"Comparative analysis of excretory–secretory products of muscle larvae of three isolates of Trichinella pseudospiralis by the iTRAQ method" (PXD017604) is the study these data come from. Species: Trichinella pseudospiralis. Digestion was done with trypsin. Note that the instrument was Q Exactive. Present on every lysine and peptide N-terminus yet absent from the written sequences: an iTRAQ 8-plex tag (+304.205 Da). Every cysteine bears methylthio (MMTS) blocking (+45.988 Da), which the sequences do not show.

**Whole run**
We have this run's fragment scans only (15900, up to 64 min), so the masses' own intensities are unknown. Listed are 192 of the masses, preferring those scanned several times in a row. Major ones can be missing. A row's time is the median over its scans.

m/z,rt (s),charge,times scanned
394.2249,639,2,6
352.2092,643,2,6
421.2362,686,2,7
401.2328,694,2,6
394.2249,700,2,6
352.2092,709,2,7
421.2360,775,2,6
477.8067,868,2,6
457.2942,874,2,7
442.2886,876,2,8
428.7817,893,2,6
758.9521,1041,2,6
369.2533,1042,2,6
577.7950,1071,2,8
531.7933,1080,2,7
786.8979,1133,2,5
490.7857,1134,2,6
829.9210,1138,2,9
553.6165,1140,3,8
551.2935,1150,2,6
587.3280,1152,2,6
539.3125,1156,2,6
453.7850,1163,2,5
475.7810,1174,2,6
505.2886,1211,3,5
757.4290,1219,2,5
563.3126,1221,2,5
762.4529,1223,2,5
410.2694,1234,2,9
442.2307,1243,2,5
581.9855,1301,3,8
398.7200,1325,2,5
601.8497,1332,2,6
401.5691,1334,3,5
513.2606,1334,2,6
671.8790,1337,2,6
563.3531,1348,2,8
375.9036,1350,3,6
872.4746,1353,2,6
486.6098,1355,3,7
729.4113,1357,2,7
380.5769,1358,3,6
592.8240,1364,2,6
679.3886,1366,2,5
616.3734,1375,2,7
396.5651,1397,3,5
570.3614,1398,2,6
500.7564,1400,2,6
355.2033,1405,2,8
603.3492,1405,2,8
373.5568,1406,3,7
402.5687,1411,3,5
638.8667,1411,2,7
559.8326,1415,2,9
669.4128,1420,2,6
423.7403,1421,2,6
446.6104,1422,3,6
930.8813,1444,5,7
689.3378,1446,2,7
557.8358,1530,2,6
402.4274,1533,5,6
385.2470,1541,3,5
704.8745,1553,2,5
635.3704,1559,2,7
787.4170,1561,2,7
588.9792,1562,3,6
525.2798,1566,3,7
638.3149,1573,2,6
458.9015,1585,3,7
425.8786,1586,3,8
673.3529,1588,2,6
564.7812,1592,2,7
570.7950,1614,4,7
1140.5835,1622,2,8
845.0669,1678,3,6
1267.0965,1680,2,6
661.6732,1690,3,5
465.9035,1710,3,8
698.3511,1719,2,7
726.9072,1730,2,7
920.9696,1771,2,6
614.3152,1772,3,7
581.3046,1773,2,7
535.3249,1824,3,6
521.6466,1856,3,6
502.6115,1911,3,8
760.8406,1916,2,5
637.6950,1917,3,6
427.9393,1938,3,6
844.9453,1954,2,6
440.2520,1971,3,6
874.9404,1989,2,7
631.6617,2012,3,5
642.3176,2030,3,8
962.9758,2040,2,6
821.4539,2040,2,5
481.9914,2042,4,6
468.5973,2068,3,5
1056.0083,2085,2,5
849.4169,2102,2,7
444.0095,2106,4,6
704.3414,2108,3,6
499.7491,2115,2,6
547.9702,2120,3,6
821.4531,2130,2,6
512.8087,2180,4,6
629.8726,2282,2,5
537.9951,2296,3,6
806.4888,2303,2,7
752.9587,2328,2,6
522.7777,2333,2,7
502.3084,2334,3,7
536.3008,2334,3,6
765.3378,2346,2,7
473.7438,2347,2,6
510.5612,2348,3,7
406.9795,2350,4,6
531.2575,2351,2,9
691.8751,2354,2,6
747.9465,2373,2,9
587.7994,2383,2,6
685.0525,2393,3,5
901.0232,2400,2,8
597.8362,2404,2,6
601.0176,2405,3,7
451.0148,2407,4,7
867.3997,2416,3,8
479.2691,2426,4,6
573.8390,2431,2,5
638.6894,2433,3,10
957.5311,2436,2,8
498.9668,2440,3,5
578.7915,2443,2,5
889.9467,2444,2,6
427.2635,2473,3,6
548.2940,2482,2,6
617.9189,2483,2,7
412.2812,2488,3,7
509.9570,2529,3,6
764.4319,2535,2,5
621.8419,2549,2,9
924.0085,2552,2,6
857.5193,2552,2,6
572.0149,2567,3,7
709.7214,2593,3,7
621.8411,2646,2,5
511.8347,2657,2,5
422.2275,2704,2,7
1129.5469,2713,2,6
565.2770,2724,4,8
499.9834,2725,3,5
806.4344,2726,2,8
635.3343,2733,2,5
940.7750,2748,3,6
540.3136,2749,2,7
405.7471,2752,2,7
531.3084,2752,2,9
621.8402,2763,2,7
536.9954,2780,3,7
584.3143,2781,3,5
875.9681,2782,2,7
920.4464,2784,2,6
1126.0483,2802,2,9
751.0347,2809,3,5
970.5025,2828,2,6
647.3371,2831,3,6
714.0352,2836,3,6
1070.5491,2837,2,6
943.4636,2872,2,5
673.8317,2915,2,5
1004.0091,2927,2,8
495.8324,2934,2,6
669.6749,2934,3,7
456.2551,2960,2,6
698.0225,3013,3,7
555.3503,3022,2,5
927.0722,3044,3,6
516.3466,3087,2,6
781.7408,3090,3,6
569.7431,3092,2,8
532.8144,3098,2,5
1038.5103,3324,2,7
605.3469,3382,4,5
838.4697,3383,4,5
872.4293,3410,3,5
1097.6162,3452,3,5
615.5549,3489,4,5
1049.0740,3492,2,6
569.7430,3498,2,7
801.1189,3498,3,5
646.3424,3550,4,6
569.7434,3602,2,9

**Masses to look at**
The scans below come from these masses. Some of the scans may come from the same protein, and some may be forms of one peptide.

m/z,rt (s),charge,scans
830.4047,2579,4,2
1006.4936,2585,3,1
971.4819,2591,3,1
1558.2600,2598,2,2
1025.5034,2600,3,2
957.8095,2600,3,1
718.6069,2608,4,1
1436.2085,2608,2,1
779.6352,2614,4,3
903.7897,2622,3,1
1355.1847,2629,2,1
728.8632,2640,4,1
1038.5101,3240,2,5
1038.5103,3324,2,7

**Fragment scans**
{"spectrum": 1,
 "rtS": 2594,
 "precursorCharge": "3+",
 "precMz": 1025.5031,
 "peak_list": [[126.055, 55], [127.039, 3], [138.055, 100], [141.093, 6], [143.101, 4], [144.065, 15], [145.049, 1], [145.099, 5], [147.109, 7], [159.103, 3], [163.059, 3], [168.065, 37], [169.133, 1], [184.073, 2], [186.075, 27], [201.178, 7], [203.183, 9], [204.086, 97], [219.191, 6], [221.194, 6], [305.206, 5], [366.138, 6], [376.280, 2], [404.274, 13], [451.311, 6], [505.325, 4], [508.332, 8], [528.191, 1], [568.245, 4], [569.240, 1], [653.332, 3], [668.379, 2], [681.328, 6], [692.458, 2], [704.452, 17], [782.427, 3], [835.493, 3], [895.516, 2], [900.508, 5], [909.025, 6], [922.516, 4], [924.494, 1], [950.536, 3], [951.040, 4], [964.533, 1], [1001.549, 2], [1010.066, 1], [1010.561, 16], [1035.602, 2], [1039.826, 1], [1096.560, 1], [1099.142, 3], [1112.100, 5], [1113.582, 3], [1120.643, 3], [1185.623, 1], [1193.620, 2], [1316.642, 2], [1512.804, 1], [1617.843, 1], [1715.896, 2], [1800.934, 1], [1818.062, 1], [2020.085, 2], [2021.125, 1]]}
Peak identities:
| m/z | ion |
|---|---|
| 451.311 | y1+ +K |
| 508.332 | y2+ +G |
| 704.452 | y4+ +PV |
| 835.493 | y5+ +M |
| 922.516 | y6+ +S |
| 1035.602 | y7+ +L |
| 404.274 | b1+ +V |
| 505.325 | b2+ +T |
| 668.379 | b3+ +Y |
| 782.427 | b4+ +N |
| 895.516 | b5+ +L |
| 1113.582 | b7+ +SM |
| 964.533 | b6-H2O+ |
| 1096.560 | b7-NH3+ |
| 1193.620 | b8-NH3+ |
| 376.280 | a1+ |
| 138.055 | HexNAc fragment |
| 144.065 | HexNAc fragment |
| 168.065 | HexNAc-2H2O |
| 186.075 | HexNAc-H2O |
| 204.086 | HexNAc |
| 366.138 | HexHexNAc |
| 528.191 | Hex2HexNAc |
| 909.025 | Y0++ |
| 1010.561 | Y1++ |
| 1112.100 | Y2++ |
| 2020.085 | Y1+ |
| 305.206 | whole tag |
Candidate: VTYN[Glycan:HexNAc3Hex4]LSMPVGK
Match confidence: probable

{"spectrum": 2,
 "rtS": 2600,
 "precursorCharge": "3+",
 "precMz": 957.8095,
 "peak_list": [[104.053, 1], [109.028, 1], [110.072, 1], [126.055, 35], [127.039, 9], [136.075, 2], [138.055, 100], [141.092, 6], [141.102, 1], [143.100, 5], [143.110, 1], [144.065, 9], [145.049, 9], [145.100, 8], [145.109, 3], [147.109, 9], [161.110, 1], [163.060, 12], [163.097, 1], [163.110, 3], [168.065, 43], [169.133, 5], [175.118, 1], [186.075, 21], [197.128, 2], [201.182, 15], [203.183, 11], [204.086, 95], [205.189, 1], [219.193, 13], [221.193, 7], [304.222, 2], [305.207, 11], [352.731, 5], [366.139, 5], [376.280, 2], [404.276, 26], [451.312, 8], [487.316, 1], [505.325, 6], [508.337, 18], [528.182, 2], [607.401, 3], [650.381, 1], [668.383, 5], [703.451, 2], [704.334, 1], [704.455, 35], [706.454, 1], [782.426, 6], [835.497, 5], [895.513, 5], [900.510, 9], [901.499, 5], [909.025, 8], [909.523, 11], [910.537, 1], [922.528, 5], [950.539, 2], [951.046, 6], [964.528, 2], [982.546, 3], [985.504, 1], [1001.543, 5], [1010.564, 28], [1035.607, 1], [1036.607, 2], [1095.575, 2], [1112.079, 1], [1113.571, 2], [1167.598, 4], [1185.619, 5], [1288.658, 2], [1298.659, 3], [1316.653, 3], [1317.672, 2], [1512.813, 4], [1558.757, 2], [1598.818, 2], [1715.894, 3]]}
Peak identities:
| m/z | ion |
|---|---|
| 451.312 | y1+ +K |
| 508.337 | y2+ +G |
| 607.401 | y3+ +V |
| 704.455 | y4+ +P |
| 352.731 | y4++ |
| 835.497 | y5+ +M |
| 922.528 | y6+ +S |
| 1035.607 | y7+ +L |
| 404.276 | b1+ +V |
| 505.325 | b2+ +T |
| 668.383 | b3+ +Y |
| 782.426 | b4+ +N |
| 895.513 | b5+ +L |
| 982.546 | b6+ +S |
| 1113.571 | b7+ +M |
| 487.316 | b2-H2O+ |
| 650.381 | b3-H2O+ |
| 964.528 | b6-H2O+ |
| 1095.575 | b7-H2O+ |
| 376.280 | a1+ |
| 138.055 | HexNAc fragment |
| 144.065 | HexNAc fragment |
| 168.065 | HexNAc-2H2O |
| 186.075 | HexNAc-H2O |
| 204.086 | HexNAc |
| 366.139 | HexHexNAc |
| 528.182 | Hex2HexNAc |
| 909.025 | Y0++ |
| 1010.564 | Y1++ |
| 169.133 | int. PV-CO |
| 197.128 | int. PV |
| 104.053 | imm. M |
| 136.075 | imm. Y |
| 305.207 | whole tag |
| 909.523 | Y0++ 13C |
| 1036.607 | y7+ 13C |
Candidate: VTYN[Glycan:HexNAc2Hex4]LSMPVGK
Match confidence: probable

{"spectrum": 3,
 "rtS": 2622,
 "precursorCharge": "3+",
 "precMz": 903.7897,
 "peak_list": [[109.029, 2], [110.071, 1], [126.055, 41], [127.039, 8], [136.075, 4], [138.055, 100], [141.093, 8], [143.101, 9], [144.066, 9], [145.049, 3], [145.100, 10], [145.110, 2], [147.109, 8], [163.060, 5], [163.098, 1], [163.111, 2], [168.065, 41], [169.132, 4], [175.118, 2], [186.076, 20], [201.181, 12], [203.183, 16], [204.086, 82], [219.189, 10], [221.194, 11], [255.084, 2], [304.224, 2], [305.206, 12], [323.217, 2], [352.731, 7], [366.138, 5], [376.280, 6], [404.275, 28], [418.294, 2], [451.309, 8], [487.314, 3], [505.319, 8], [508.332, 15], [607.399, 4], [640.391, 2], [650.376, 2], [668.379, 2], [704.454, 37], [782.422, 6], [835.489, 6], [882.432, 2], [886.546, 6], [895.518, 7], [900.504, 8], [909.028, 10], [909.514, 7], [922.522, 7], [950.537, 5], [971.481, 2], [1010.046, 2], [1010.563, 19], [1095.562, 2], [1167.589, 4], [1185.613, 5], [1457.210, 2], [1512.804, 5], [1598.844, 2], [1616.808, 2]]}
Peak identities: no assignments
Candidate: no peptide assigned

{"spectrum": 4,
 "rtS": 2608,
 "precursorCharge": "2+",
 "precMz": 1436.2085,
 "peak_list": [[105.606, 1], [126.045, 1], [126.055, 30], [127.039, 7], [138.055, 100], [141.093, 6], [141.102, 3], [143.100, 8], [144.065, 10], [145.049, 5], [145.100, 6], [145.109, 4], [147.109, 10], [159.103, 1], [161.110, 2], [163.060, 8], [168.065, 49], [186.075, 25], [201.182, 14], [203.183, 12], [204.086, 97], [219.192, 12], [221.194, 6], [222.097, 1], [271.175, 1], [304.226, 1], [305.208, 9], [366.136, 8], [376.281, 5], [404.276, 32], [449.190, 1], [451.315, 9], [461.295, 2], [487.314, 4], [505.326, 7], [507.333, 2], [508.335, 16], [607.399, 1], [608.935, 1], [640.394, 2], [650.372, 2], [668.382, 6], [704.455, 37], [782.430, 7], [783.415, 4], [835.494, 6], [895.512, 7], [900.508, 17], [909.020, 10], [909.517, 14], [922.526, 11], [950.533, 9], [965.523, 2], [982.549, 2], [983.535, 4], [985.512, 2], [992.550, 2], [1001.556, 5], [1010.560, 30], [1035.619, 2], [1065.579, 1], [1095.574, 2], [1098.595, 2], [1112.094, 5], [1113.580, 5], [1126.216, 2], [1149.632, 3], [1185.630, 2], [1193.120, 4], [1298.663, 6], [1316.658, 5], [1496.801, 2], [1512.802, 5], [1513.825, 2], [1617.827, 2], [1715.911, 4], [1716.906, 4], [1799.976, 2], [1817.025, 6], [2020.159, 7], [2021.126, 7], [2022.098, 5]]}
Peak identities:
| m/z | ion |
|---|---|
| 451.315 | y1+ +K |
| 508.335 | y2+ +G |
| 607.399 | y3+ +V |
| 704.455 | y4+ +P |
| 835.494 | y5+ +M |
| 922.526 | y6+ +S |
| 1035.619 | y7+ +L |
| 404.276 | b1+ +V |
| 505.326 | b2+ +T |
| 668.382 | b3+ +Y |
| 782.430 | b4+ +N |
| 895.512 | b5+ +L |
| 982.549 | b6+ +S |
| 1113.580 | b7+ +M |
| 487.314 | b2-H2O+ |
| 650.372 | b3-H2O+ |
| 965.523 | b6-NH3+ |
| 1095.574 | b7-H2O+ |
| 376.281 | a1+ |
| 640.394 | a3+ |
| 138.055 | HexNAc fragment |
| 144.065 | HexNAc fragment |
| 168.065 | HexNAc-2H2O |
| 186.075 | HexNAc-H2O |
| 204.086 | HexNAc |
| 366.136 | HexHexNAc |
| 909.020 | Y0++ |
| 1010.560 | Y1++ |
| 1112.094 | Y2++ |
| 1193.120 | Y3++ |
| 1817.025 | Y0+ |
| 305.208 | whole tag |
| 909.517 | Y0++ 13C |
Candidate: VTYN[Glycan:HexNAc2Hex4]LSMPVGK
Match confidence: probable

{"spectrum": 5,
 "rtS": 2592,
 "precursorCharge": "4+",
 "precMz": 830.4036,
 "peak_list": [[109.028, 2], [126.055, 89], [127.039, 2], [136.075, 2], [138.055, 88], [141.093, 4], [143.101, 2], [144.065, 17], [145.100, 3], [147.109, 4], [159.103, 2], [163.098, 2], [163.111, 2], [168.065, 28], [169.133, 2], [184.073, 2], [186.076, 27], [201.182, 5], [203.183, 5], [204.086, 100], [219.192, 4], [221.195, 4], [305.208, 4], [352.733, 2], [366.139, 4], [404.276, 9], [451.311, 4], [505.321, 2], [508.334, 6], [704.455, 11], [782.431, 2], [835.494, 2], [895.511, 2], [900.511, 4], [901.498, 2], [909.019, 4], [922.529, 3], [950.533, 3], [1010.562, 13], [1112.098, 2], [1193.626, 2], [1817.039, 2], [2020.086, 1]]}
Peak identities:
| m/z | ion |
|---|---|
| 451.311 | y1+ +K |
| 508.334 | y2+ +G |
| 704.455 | y4+ +PV |
| 352.733 | y4++ |
| 835.494 | y5+ +M |
| 922.529 | y6+ +S |
| 404.276 | b1+ +V |
| 505.321 | b2+ +T |
| 782.431 | b4+ +YN |
| 895.511 | b5+ +L |
| 1193.626 | b8-NH3+ |
| 138.055 | HexNAc fragment |
| 144.065 | HexNAc fragment |
| 168.065 | HexNAc-2H2O |
| 186.076 | HexNAc-H2O |
| 204.086 | HexNAc |
| 366.139 | HexHexNAc |
| 909.019 | Y0++ |
| 1010.562 | Y1++ |
| 1112.098 | Y2++ |
| 1817.039 | Y0+ |
| 2020.086 | Y1+ |
| 136.075 | imm. Y |
| 305.208 | whole tag |
Candidate: VTYN[Glycan:HexNAc5Hex3]LSMPVGK
Match confidence: probable

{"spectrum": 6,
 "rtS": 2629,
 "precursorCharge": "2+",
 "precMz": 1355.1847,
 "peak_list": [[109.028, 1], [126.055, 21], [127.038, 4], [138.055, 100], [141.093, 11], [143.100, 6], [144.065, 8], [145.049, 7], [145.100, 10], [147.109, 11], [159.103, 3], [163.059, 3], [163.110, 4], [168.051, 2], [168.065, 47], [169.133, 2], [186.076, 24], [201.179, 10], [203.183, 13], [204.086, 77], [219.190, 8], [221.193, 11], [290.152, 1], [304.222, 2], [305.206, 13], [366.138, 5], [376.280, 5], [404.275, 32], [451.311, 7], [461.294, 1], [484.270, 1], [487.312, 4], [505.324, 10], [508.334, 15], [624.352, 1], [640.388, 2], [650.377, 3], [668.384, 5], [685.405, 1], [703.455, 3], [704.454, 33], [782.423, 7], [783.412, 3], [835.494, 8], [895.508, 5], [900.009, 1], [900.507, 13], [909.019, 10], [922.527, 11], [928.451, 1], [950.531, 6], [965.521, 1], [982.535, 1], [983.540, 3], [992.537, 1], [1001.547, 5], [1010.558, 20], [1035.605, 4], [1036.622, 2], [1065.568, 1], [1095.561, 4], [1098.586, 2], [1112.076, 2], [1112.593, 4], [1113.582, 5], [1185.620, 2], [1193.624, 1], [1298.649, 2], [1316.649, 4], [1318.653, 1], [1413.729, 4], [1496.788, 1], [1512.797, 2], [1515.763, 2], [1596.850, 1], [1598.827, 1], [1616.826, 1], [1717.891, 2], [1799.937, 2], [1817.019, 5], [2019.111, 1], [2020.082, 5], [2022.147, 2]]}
Peak identities:
| m/z | ion |
|---|---|
| 451.311 | y1+ +K |
| 508.334 | y2+ +G |
| 704.454 | y4+ +PV |
| 835.494 | y5+ +M |
| 922.527 | y6+ +S |
| 1035.605 | y7+ +L |
| 404.275 | b1+ +V |
| 505.324 | b2+ +T |
| 668.384 | b3+ +Y |
| 782.423 | b4+ +N |
| 895.508 | b5+ +L |
| 982.535 | b6+ +S |
| 1113.582 | b7+ +M |
| 487.312 | b2-H2O+ |
| 650.377 | b3-H2O+ |
| 965.521 | b6-NH3+ |
| 1095.561 | b7-H2O+ |
| 1193.624 | b8-NH3+ |
| 376.280 | a1+ |
| 640.388 | a3+ |
| 138.055 | HexNAc fragment |
| 144.065 | HexNAc fragment |
| 168.065 | HexNAc-2H2O |
| 186.076 | HexNAc-H2O |
| 204.086 | HexNAc |
| 366.138 | HexHexNAc |
| 909.019 | Y0++ |
| 1010.558 | Y1++ |
| 1817.019 | Y0+ |
| 305.206 | whole tag |
Candidate: VTYN[Glycan:HexNAc2Hex3]LSMPVGK
Match confidence: probable

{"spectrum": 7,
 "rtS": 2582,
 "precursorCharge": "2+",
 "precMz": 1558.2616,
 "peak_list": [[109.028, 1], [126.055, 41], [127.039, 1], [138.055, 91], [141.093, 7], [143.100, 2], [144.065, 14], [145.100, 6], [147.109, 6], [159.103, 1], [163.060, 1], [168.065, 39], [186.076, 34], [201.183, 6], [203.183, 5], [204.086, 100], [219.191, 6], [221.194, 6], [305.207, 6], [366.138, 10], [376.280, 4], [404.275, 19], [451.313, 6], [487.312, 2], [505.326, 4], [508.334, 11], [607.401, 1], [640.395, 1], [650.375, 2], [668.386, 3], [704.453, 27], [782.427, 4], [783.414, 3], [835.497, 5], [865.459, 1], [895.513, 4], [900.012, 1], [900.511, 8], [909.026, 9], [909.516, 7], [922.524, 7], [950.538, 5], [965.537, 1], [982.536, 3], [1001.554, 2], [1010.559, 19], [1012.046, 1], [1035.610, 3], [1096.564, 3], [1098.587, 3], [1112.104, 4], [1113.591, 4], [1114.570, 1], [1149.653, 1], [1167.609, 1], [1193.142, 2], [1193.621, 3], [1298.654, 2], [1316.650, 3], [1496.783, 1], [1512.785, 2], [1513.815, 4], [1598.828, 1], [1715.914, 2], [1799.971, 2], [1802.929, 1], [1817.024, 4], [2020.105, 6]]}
Peak identities:
| m/z | ion |
|---|---|
| 451.313 | y1+ +K |
| 508.334 | y2+ +G |
| 607.401 | y3+ +V |
| 704.453 | y4+ +P |
| 835.497 | y5+ +M |
| 922.524 | y6+ +S |
| 1035.610 | y7+ +L |
| 1149.653 | y8+ +N |
| 404.275 | b1+ +V |
| 505.326 | b2+ +T |
| 668.386 | b3+ +Y |
| 782.427 | b4+ +N |
| 895.513 | b5+ +L |
| 982.536 | b6+ +S |
| 1113.591 | b7+ +M |
| 487.312 | b2-H2O+ |
| 650.375 | b3-H2O+ |
| 1096.564 | b7-NH3+ |
| 1193.621 | b8-NH3+ |
| 376.280 | a1+ |
| 640.395 | a3+ |
| 138.055 | HexNAc fragment |
| 144.065 | HexNAc fragment |
| 168.065 | HexNAc-2H2O |
| 186.076 | HexNAc-H2O |
| 204.086 | HexNAc |
| 366.138 | HexHexNAc |
| 909.026 | Y0++ |
| 1010.559 | Y1++ |
| 1112.104 | Y2++ |
| 1193.142 | Y3++ |
| 1817.024 | Y0+ |
| 2020.105 | Y1+ |
| 305.207 | whole tag |
Candidate: VTYN[Glycan:HexNAc4Hex3]LSMPVGK
Match confidence: probable

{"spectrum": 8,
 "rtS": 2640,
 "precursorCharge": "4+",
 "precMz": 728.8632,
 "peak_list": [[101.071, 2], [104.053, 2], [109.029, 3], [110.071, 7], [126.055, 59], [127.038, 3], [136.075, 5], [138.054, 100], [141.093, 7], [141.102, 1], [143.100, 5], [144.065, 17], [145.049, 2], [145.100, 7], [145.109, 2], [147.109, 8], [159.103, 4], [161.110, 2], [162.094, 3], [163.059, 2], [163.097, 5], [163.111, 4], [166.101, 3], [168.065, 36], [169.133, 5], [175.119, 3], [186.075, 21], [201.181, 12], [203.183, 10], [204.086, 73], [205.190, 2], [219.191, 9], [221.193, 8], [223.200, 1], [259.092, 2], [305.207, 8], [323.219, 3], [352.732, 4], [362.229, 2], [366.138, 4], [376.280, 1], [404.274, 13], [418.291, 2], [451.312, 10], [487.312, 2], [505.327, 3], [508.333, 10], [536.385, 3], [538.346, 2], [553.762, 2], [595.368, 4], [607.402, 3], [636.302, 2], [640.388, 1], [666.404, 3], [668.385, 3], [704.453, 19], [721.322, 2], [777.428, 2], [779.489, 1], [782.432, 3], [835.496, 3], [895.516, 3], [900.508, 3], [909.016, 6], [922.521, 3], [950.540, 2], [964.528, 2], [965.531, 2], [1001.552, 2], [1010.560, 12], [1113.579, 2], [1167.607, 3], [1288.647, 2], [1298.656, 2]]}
Peak identities:
| m/z | ion |
|---|---|
| 451.312 | y1+ +K |
| 508.333 | y2+ +G |
| 607.402 | y3+ +V |
| 704.453 | y4+ +P |
| 352.732 | y4++ |
| 835.496 | y5+ +M |
| 922.521 | y6+ +S |
| 404.274 | b1+ +V |
| 505.327 | b2+ +T |
| 668.385 | b3+ +Y |
| 782.432 | b4+ +N |
| 895.516 | b5+ +L |
| 1113.579 | b7+ +SM |
| 487.312 | b2-H2O+ |
| 964.528 | b6-H2O+ |
| 965.531 | b6-NH3+ |
| 376.280 | a1+ |
| 640.388 | a3+ |
| 138.054 | HexNAc fragment |
| 144.065 | HexNAc fragment |
| 168.065 | HexNAc-2H2O |
| 186.075 | HexNAc-H2O |
| 204.086 | HexNAc |
| 366.138 | HexHexNAc |
| 909.016 | Y0++ |
| 1010.560 | Y1++ |
| 104.053 | imm. M |
| 136.075 | imm. Y |
Candidate: VTYN[Glycan:HexNAc3Hex3]LSMPVGK
Match confidence: probable

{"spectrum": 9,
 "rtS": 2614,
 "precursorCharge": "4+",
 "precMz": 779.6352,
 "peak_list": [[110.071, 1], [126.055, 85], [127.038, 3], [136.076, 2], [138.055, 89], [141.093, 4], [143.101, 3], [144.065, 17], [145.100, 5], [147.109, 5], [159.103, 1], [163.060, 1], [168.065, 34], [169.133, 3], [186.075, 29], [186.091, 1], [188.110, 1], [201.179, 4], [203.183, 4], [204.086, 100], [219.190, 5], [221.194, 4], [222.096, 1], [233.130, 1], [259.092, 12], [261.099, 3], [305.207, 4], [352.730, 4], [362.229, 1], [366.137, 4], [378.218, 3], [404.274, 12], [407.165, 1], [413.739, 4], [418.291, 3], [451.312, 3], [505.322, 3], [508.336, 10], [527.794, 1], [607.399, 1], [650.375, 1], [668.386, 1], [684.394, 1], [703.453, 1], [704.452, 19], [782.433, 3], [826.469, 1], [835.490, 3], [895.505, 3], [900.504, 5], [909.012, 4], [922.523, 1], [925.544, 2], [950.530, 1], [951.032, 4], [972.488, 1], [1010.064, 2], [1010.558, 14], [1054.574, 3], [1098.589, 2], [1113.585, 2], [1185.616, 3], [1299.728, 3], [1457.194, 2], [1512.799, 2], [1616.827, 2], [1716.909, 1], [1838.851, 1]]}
Peak identities:
| m/z | ion |
|---|---|
| 451.312 | y1+ +K |
| 508.336 | y2+ +G |
| 607.399 | y3+ +V |
| 704.452 | y4+ +P |
| 352.730 | y4++ |
| 835.490 | y5+ +M |
| 922.523 | y6+ +S |
| 404.274 | b1+ +V |
| 505.322 | b2+ +T |
| 668.386 | b3+ +Y |
| 782.433 | b4+ +N |
| 895.505 | b5+ +L |
| 1113.585 | b7+ +SM |
| 650.375 | b3-H2O+ |
| 138.055 | HexNAc fragment |
| 144.065 | HexNAc fragment |
| 168.065 | HexNAc-2H2O |
| 186.075 | HexNAc-H2O |
| 204.086 | HexNAc |
| 366.137 | HexHexNAc |
| 909.012 | Y0++ |
| 1010.558 | Y1++ |
| 136.076 | imm. Y |
| 305.207 | whole tag |
Candidate: VTYN[Glycan:HexNAc4Hex3]LSMPVGK
Match confidence: probable

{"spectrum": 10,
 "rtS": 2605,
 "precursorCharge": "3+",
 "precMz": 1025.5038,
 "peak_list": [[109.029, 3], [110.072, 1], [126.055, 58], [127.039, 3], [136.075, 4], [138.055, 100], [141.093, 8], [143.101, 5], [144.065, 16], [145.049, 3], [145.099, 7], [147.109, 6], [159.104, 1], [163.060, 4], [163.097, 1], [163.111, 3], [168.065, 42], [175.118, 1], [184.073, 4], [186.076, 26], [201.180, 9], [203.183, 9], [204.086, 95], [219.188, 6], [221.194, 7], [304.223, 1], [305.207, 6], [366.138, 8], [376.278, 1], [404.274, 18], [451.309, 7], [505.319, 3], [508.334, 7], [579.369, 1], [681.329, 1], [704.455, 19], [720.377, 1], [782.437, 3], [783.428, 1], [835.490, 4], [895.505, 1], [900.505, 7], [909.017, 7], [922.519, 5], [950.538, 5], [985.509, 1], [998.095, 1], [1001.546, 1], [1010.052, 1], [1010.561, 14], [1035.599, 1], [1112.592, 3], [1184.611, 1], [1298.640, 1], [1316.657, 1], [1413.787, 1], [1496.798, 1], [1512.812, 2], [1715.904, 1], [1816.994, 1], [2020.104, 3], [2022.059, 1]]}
Peak identities:
| m/z | ion |
|---|---|
| 451.309 | y1+ +K |
| 508.334 | y2+ +G |
| 704.455 | y4+ +PV |
| 835.490 | y5+ +M |
| 922.519 | y6+ +S |
| 1035.599 | y7+ +L |
| 404.274 | b1+ +V |
| 505.319 | b2+ +T |
| 782.437 | b4+ +YN |
| 895.505 | b5+ +L |
| 138.055 | HexNAc fragment |
| 144.065 | HexNAc fragment |
| 168.065 | HexNAc-2H2O |
| 186.076 | HexNAc-H2O |
| 204.086 | HexNAc |
| 366.138 | HexHexNAc |
| 909.017 | Y0++ |
| 1010.561 | Y1++ |
| 2020.104 | Y1+ |
| 136.075 | imm. Y |
| 305.207 | whole tag |
Candidate: VTYN[Glycan:HexNAc3Hex4]LSMPVGK
Match confidence: probable

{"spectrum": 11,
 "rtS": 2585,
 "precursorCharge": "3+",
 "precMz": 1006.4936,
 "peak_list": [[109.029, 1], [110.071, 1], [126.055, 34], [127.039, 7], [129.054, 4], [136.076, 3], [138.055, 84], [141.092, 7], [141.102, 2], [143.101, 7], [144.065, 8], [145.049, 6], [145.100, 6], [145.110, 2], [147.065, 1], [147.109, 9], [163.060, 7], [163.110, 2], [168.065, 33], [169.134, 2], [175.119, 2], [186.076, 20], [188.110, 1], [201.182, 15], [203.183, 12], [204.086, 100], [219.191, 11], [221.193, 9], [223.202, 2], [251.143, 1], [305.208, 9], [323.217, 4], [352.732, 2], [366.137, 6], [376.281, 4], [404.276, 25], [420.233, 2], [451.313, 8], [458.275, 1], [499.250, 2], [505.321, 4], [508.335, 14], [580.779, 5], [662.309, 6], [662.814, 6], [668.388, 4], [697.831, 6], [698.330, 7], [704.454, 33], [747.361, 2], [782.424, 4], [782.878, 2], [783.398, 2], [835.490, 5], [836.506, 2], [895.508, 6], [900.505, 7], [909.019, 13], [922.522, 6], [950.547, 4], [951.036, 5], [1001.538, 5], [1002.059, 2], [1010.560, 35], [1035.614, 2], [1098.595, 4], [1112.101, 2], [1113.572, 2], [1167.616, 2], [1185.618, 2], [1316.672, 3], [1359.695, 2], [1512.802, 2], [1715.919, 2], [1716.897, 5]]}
Peak identities:
| m/z | ion |
|---|---|
| 451.313 | y1+ +K |
| 508.335 | y2+ +G |
| 704.454 | y4+ +PV |
| 352.732 | y4++ |
| 835.490 | y5+ +M |
| 922.522 | y6+ +S |
| 1035.614 | y7+ +L |
| 404.276 | b1+ +V |
| 505.321 | b2+ +T |
| 668.388 | b3+ +Y |
| 782.424 | b4+ +N |
| 895.508 | b5+ +L |
| 1113.572 | b7+ +SM |
| 376.281 | a1+ |
| 138.055 | HexNAc fragment |
| 144.065 | HexNAc fragment |
| 168.065 | HexNAc-2H2O |
| 186.076 | HexNAc-H2O |
| 204.086 | HexNAc |
| 366.137 | HexHexNAc |
| 909.019 | Y0++ |
| 1010.560 | Y1++ |
| 1112.101 | Y2++ |
| 136.076 | imm. Y |
| 305.208 | whole tag |
Candidate: VTYNLSMPVGK carrying about 1200 Da of N-glycan of unsettled composition
Match confidence: probable

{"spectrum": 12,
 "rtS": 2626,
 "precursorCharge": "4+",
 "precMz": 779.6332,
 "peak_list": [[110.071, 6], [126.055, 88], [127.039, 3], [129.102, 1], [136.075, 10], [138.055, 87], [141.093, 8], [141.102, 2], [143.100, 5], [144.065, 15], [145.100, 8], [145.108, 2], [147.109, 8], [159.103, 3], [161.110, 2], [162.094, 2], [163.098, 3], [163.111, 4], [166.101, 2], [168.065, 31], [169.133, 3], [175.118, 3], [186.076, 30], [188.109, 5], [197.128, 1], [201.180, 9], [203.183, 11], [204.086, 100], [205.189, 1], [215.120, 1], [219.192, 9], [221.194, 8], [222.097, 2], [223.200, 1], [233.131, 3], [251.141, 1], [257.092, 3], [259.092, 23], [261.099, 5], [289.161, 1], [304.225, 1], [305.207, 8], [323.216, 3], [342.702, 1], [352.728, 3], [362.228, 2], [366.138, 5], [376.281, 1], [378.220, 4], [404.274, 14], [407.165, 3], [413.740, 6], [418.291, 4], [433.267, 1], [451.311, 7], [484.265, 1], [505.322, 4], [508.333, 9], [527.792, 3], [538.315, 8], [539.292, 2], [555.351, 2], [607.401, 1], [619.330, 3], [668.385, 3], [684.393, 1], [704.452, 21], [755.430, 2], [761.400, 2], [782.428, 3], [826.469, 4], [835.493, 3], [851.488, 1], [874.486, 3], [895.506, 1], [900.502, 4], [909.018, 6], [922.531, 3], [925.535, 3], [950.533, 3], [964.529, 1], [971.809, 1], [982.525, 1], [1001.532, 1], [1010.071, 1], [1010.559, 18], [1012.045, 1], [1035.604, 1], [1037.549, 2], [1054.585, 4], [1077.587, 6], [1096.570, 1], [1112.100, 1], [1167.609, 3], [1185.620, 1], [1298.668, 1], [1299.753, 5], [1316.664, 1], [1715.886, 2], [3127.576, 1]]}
Peak identities:
| m/z | ion |
|---|---|
| 451.311 | y1+ +K |
| 508.333 | y2+ +G |
| 607.401 | y3+ +V |
| 704.452 | y4+ +P |
| 352.728 | y4++ |
| 835.493 | y5+ +M |
| 922.531 | y6+ +S |
| 1035.604 | y7+ +L |
| 404.274 | b1+ +V |
| 505.322 | b2+ +T |
| 668.385 | b3+ +Y |
| 782.428 | b4+ +N |
| 895.506 | b5+ +L |
| 964.529 | b6-H2O+ |
| 376.281 | a1+ |
| 138.055 | HexNAc fragment |
| 144.065 | HexNAc fragment |
| 168.065 | HexNAc-2H2O |
| 186.076 | HexNAc-H2O |
| 204.086 | HexNAc |
| 366.138 | HexHexNAc |
| 909.018 | Y0++ |
| 1010.559 | Y1++ |
| 1112.100 | Y2++ |
| 169.133 | int. PV-CO |
| 197.128 | int. PV |
| 136.075 | imm. Y |
| 305.207 | whole tag |
Candidate: VTYN[Glycan:HexNAc4Hex3]LSMPVGK
Match confidence: probable

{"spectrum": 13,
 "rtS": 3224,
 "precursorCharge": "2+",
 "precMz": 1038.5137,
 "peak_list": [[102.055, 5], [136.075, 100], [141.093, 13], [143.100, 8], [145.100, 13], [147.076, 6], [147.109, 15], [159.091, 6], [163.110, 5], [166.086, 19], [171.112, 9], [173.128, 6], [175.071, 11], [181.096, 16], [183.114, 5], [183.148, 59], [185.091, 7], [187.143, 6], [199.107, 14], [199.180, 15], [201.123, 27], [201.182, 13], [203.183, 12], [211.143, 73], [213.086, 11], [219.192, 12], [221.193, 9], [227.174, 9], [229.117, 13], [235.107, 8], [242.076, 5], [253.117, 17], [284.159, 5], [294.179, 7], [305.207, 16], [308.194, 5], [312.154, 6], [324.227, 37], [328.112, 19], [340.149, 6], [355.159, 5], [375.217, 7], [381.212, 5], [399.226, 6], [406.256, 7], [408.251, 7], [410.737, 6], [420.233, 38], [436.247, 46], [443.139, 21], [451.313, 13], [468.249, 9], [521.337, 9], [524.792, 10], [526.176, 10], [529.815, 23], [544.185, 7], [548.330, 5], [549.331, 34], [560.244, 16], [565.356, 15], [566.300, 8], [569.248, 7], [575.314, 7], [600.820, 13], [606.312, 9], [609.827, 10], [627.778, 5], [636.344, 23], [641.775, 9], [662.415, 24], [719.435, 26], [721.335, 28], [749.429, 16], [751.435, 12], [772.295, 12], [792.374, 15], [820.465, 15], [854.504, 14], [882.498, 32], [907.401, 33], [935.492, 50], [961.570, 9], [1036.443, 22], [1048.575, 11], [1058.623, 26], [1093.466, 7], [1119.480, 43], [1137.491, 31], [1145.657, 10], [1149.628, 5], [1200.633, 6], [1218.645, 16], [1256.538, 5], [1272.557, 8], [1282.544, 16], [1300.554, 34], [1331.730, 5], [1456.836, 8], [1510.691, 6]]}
Peak identities:
| m/z | ion |
|---|---|
| 166.086 | y1+ +F |
| 253.117 | y2+ +S |
| 340.149 | y3+ +S |
| 420.233 | b1+ +D |
| 606.312 | b2+ +W |
| 721.335 | b3+ +D |
| 792.374 | b4+ +A |
| 907.401 | b5+ +D |
| 1036.443 | b6+ +E |
| 1137.491 | b7+ +T |
| 1300.554 | b8+ +Y |
| 1510.691 | b10+ +PL |
| 235.107 | y2-H2O+ |
| 1119.480 | b7-H2O+ |
| 1282.544 | b8-H2O+ |
| 1272.557 | a8+ |
| 324.227 | int. PLL |
| 102.055 | imm. E |
| 136.075 | imm. Y |
| 159.091 | imm. W |
Candidate: DWDADETYPLLISSF
Match confidence: probable

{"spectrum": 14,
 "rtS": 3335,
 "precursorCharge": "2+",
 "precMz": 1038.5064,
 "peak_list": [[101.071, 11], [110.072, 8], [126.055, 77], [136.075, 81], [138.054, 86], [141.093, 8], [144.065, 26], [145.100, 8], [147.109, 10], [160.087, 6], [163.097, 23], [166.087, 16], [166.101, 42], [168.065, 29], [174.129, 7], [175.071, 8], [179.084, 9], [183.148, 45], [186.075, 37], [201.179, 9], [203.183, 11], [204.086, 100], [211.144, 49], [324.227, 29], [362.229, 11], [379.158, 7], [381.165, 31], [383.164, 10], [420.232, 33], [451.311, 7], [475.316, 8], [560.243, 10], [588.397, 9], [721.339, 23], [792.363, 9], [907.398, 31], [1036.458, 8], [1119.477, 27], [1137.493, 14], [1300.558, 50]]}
Same precursor as scan 13, but 2 min later. Recurring here: that scan's b1+, b3+, b4+, b5+, b6+, b7+, b8+ and y1+.
Peak identities:
| m/z | ion |
|---|---|
| 166.087 | y1+ +F |
| 420.232 | b1+ +D |
| 721.339 | b3+ +WD |
| 792.363 | b4+ +A |
| 907.398 | b5+ +D |
| 1036.458 | b6+ +E |
| 1137.493 | b7+ +T |
| 1300.558 | b8+ +Y |
| 1119.477 | b7-H2O+ |
| 324.227 | int. PLL |
| 136.075 | imm. Y |
Candidate: DWDADETYPLLISSF
Match confidence: confident

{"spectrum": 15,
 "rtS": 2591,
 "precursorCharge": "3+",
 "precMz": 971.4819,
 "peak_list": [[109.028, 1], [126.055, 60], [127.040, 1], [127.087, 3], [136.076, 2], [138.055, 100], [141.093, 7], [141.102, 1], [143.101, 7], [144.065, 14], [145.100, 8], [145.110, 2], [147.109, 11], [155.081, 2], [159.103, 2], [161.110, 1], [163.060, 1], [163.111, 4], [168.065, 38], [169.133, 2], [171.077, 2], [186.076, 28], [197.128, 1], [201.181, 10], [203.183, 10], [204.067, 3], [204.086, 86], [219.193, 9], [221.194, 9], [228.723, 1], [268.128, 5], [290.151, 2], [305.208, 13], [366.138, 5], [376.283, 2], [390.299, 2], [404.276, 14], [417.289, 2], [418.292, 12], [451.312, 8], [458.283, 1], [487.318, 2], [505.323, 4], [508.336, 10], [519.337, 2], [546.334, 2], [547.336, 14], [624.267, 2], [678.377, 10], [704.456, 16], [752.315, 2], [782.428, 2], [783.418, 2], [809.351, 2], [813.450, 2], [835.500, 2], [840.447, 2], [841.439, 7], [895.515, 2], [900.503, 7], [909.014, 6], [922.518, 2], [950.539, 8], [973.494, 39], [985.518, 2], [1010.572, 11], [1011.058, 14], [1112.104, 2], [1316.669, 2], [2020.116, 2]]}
Peak identities:
| m/z | ion |
|---|---|
| 451.312 | y1+ +K |
| 508.336 | y2+ +G |
| 704.456 | y4+ +PV |
| 835.500 | y5+ +M |
| 922.518 | y6+ +S |
| 404.276 | b1+ +V |
| 505.323 | b2+ +T |
| 782.428 | b4+ +YN |
| 895.515 | b5+ +L |
| 487.318 | b2-H2O+ |
| 376.283 | a1+ |
| 138.055 | HexNAc fragment |
| 144.065 | HexNAc fragment |
| 168.065 | HexNAc-2H2O |
| 186.076 | HexNAc-H2O |
| 204.086 | HexNAc |
| 366.138 | HexHexNAc |
| 909.014 | Y0++ |
| 1010.572 | Y1++ |
| 1112.104 | Y2++ |
| 2020.116 | Y1+ |
| 169.133 | int. PV-CO |
| 197.128 | int. PV |
| 136.076 | imm. Y |
| 305.208 | whole tag |
Candidate: VTYN[Glycan:HexNAc3Hex3]LSMPVGK
Match confidence: probable

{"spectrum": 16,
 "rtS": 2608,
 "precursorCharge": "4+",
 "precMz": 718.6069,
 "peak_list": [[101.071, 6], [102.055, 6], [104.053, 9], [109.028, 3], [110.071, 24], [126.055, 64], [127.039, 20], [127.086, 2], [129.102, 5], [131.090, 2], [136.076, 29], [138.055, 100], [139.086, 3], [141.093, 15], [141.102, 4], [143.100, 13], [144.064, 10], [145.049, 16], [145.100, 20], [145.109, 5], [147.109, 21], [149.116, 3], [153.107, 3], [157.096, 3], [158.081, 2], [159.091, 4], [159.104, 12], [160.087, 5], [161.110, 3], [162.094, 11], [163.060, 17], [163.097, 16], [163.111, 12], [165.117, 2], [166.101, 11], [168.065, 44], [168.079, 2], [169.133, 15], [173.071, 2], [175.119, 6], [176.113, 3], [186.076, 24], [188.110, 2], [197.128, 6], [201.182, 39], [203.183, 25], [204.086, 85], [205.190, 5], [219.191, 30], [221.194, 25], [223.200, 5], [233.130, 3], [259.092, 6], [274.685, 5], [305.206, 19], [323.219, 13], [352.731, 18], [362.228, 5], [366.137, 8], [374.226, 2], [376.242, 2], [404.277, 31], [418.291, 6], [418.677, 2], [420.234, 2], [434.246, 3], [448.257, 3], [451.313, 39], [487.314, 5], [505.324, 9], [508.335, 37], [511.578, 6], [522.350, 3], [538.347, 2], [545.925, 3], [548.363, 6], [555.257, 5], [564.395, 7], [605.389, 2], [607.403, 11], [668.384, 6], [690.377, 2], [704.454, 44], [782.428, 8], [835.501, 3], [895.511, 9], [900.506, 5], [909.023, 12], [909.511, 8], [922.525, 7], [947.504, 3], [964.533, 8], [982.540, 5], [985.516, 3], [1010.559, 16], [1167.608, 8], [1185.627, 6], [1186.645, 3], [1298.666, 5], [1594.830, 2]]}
Peak identities:
| m/z | ion |
|---|---|
| 451.313 | y1+ +K |
| 508.335 | y2+ +G |
| 607.403 | y3+ +V |
| 704.454 | y4+ +P |
| 352.731 | y4++ |
| 835.501 | y5+ +M |
| 922.525 | y6+ +S |
| 404.277 | b1+ +V |
| 505.324 | b2+ +T |
| 668.384 | b3+ +Y |
| 782.428 | b4+ +N |
| 895.511 | b5+ +L |
| 982.540 | b6+ +S |
| 487.314 | b2-H2O+ |
| 964.533 | b6-H2O+ |
| 138.055 | HexNAc fragment |
| 144.064 | HexNAc fragment |
| 168.065 | HexNAc-2H2O |
| 186.076 | HexNAc-H2O |
| 204.086 | HexNAc |
| 366.137 | HexHexNAc |
| 909.023 | Y0++ |
| 1010.559 | Y1++ |
| 129.102 | int. VG-CO |
| 157.096 | int. VG |
| 169.133 | int. PV-CO |
| 197.128 | int. PV |
| 104.053 | imm. M |
| 136.076 | imm. Y |
Candidate: VTYN[Glycan:HexNAc2Hex4]LSMPVGK
Match confidence: probable

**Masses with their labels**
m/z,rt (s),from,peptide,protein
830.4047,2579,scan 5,VTYN[Glycan:HexNAc5Hex3]LSMPVGK,Snake venom 5'-nucleotidase (A0A0V1FTI9)
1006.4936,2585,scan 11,VTYNLSMPVGK carrying about 1200 Da of N-glycan of unsettled composition,Snake venom 5'-nucleotidase (A0A0V1FTI9)
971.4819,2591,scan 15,VTYN[Glycan:HexNAc3Hex3]LSMPVGK,Snake venom 5'-nucleotidase (A0A0V1FTI9)
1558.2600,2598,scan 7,VTYN[Glycan:HexNAc4Hex3]LSMPVGK,Snake venom 5'-nucleotidase (A0A0V1FTI9)
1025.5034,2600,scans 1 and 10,VTYN[Glycan:HexNAc3Hex4]LSMPVGK,Snake venom 5'-nucleotidase (A0A0V1FTI9)
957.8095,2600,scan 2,VTYN[Glycan:HexNAc2Hex4]LSMPVGK,Snake venom 5'-nucleotidase (A0A0V1FTI9)
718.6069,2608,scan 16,VTYN[Glycan:HexNAc2Hex4]LSMPVGK,Snake venom 5'-nucleotidase (A0A0V1FTI9)
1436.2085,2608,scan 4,VTYN[Glycan:HexNAc2Hex4]LSMPVGK,Snake venom 5'-nucleotidase (A0A0V1FTI9)
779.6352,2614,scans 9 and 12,VTYN[Glycan:HexNAc4Hex3]LSMPVGK,Snake venom 5'-nucleotidase (A0A0V1FTI9)
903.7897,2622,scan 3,no label,-
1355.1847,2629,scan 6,VTYN[Glycan:HexNAc2Hex3]LSMPVGK,Snake venom 5'-nucleotidase (A0A0V1FTI9)
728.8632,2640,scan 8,VTYN[Glycan:HexNAc3Hex3]LSMPVGK,Snake venom 5'-nucleotidase (A0A0V1FTI9)
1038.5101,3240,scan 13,DWDADETYPLLISSF,Snake venom 5'-nucleotidase (A0A0V1FTI9)
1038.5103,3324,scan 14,DWDADETYPLLISSF,Snake venom 5'-nucleotidase (A0A0V1FTI9)

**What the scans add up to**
- Scans 1, 2, 4, 5, 6, 7, 8, 9, 10, 11, 12, 13, 14, 15 and 16: 2 peptides of Snake venom 5'-nucleotidase (T4D_16498, A0A0V1FTI9). These scans cover residues 979-989 and 1008-1022 of its 1071 residues.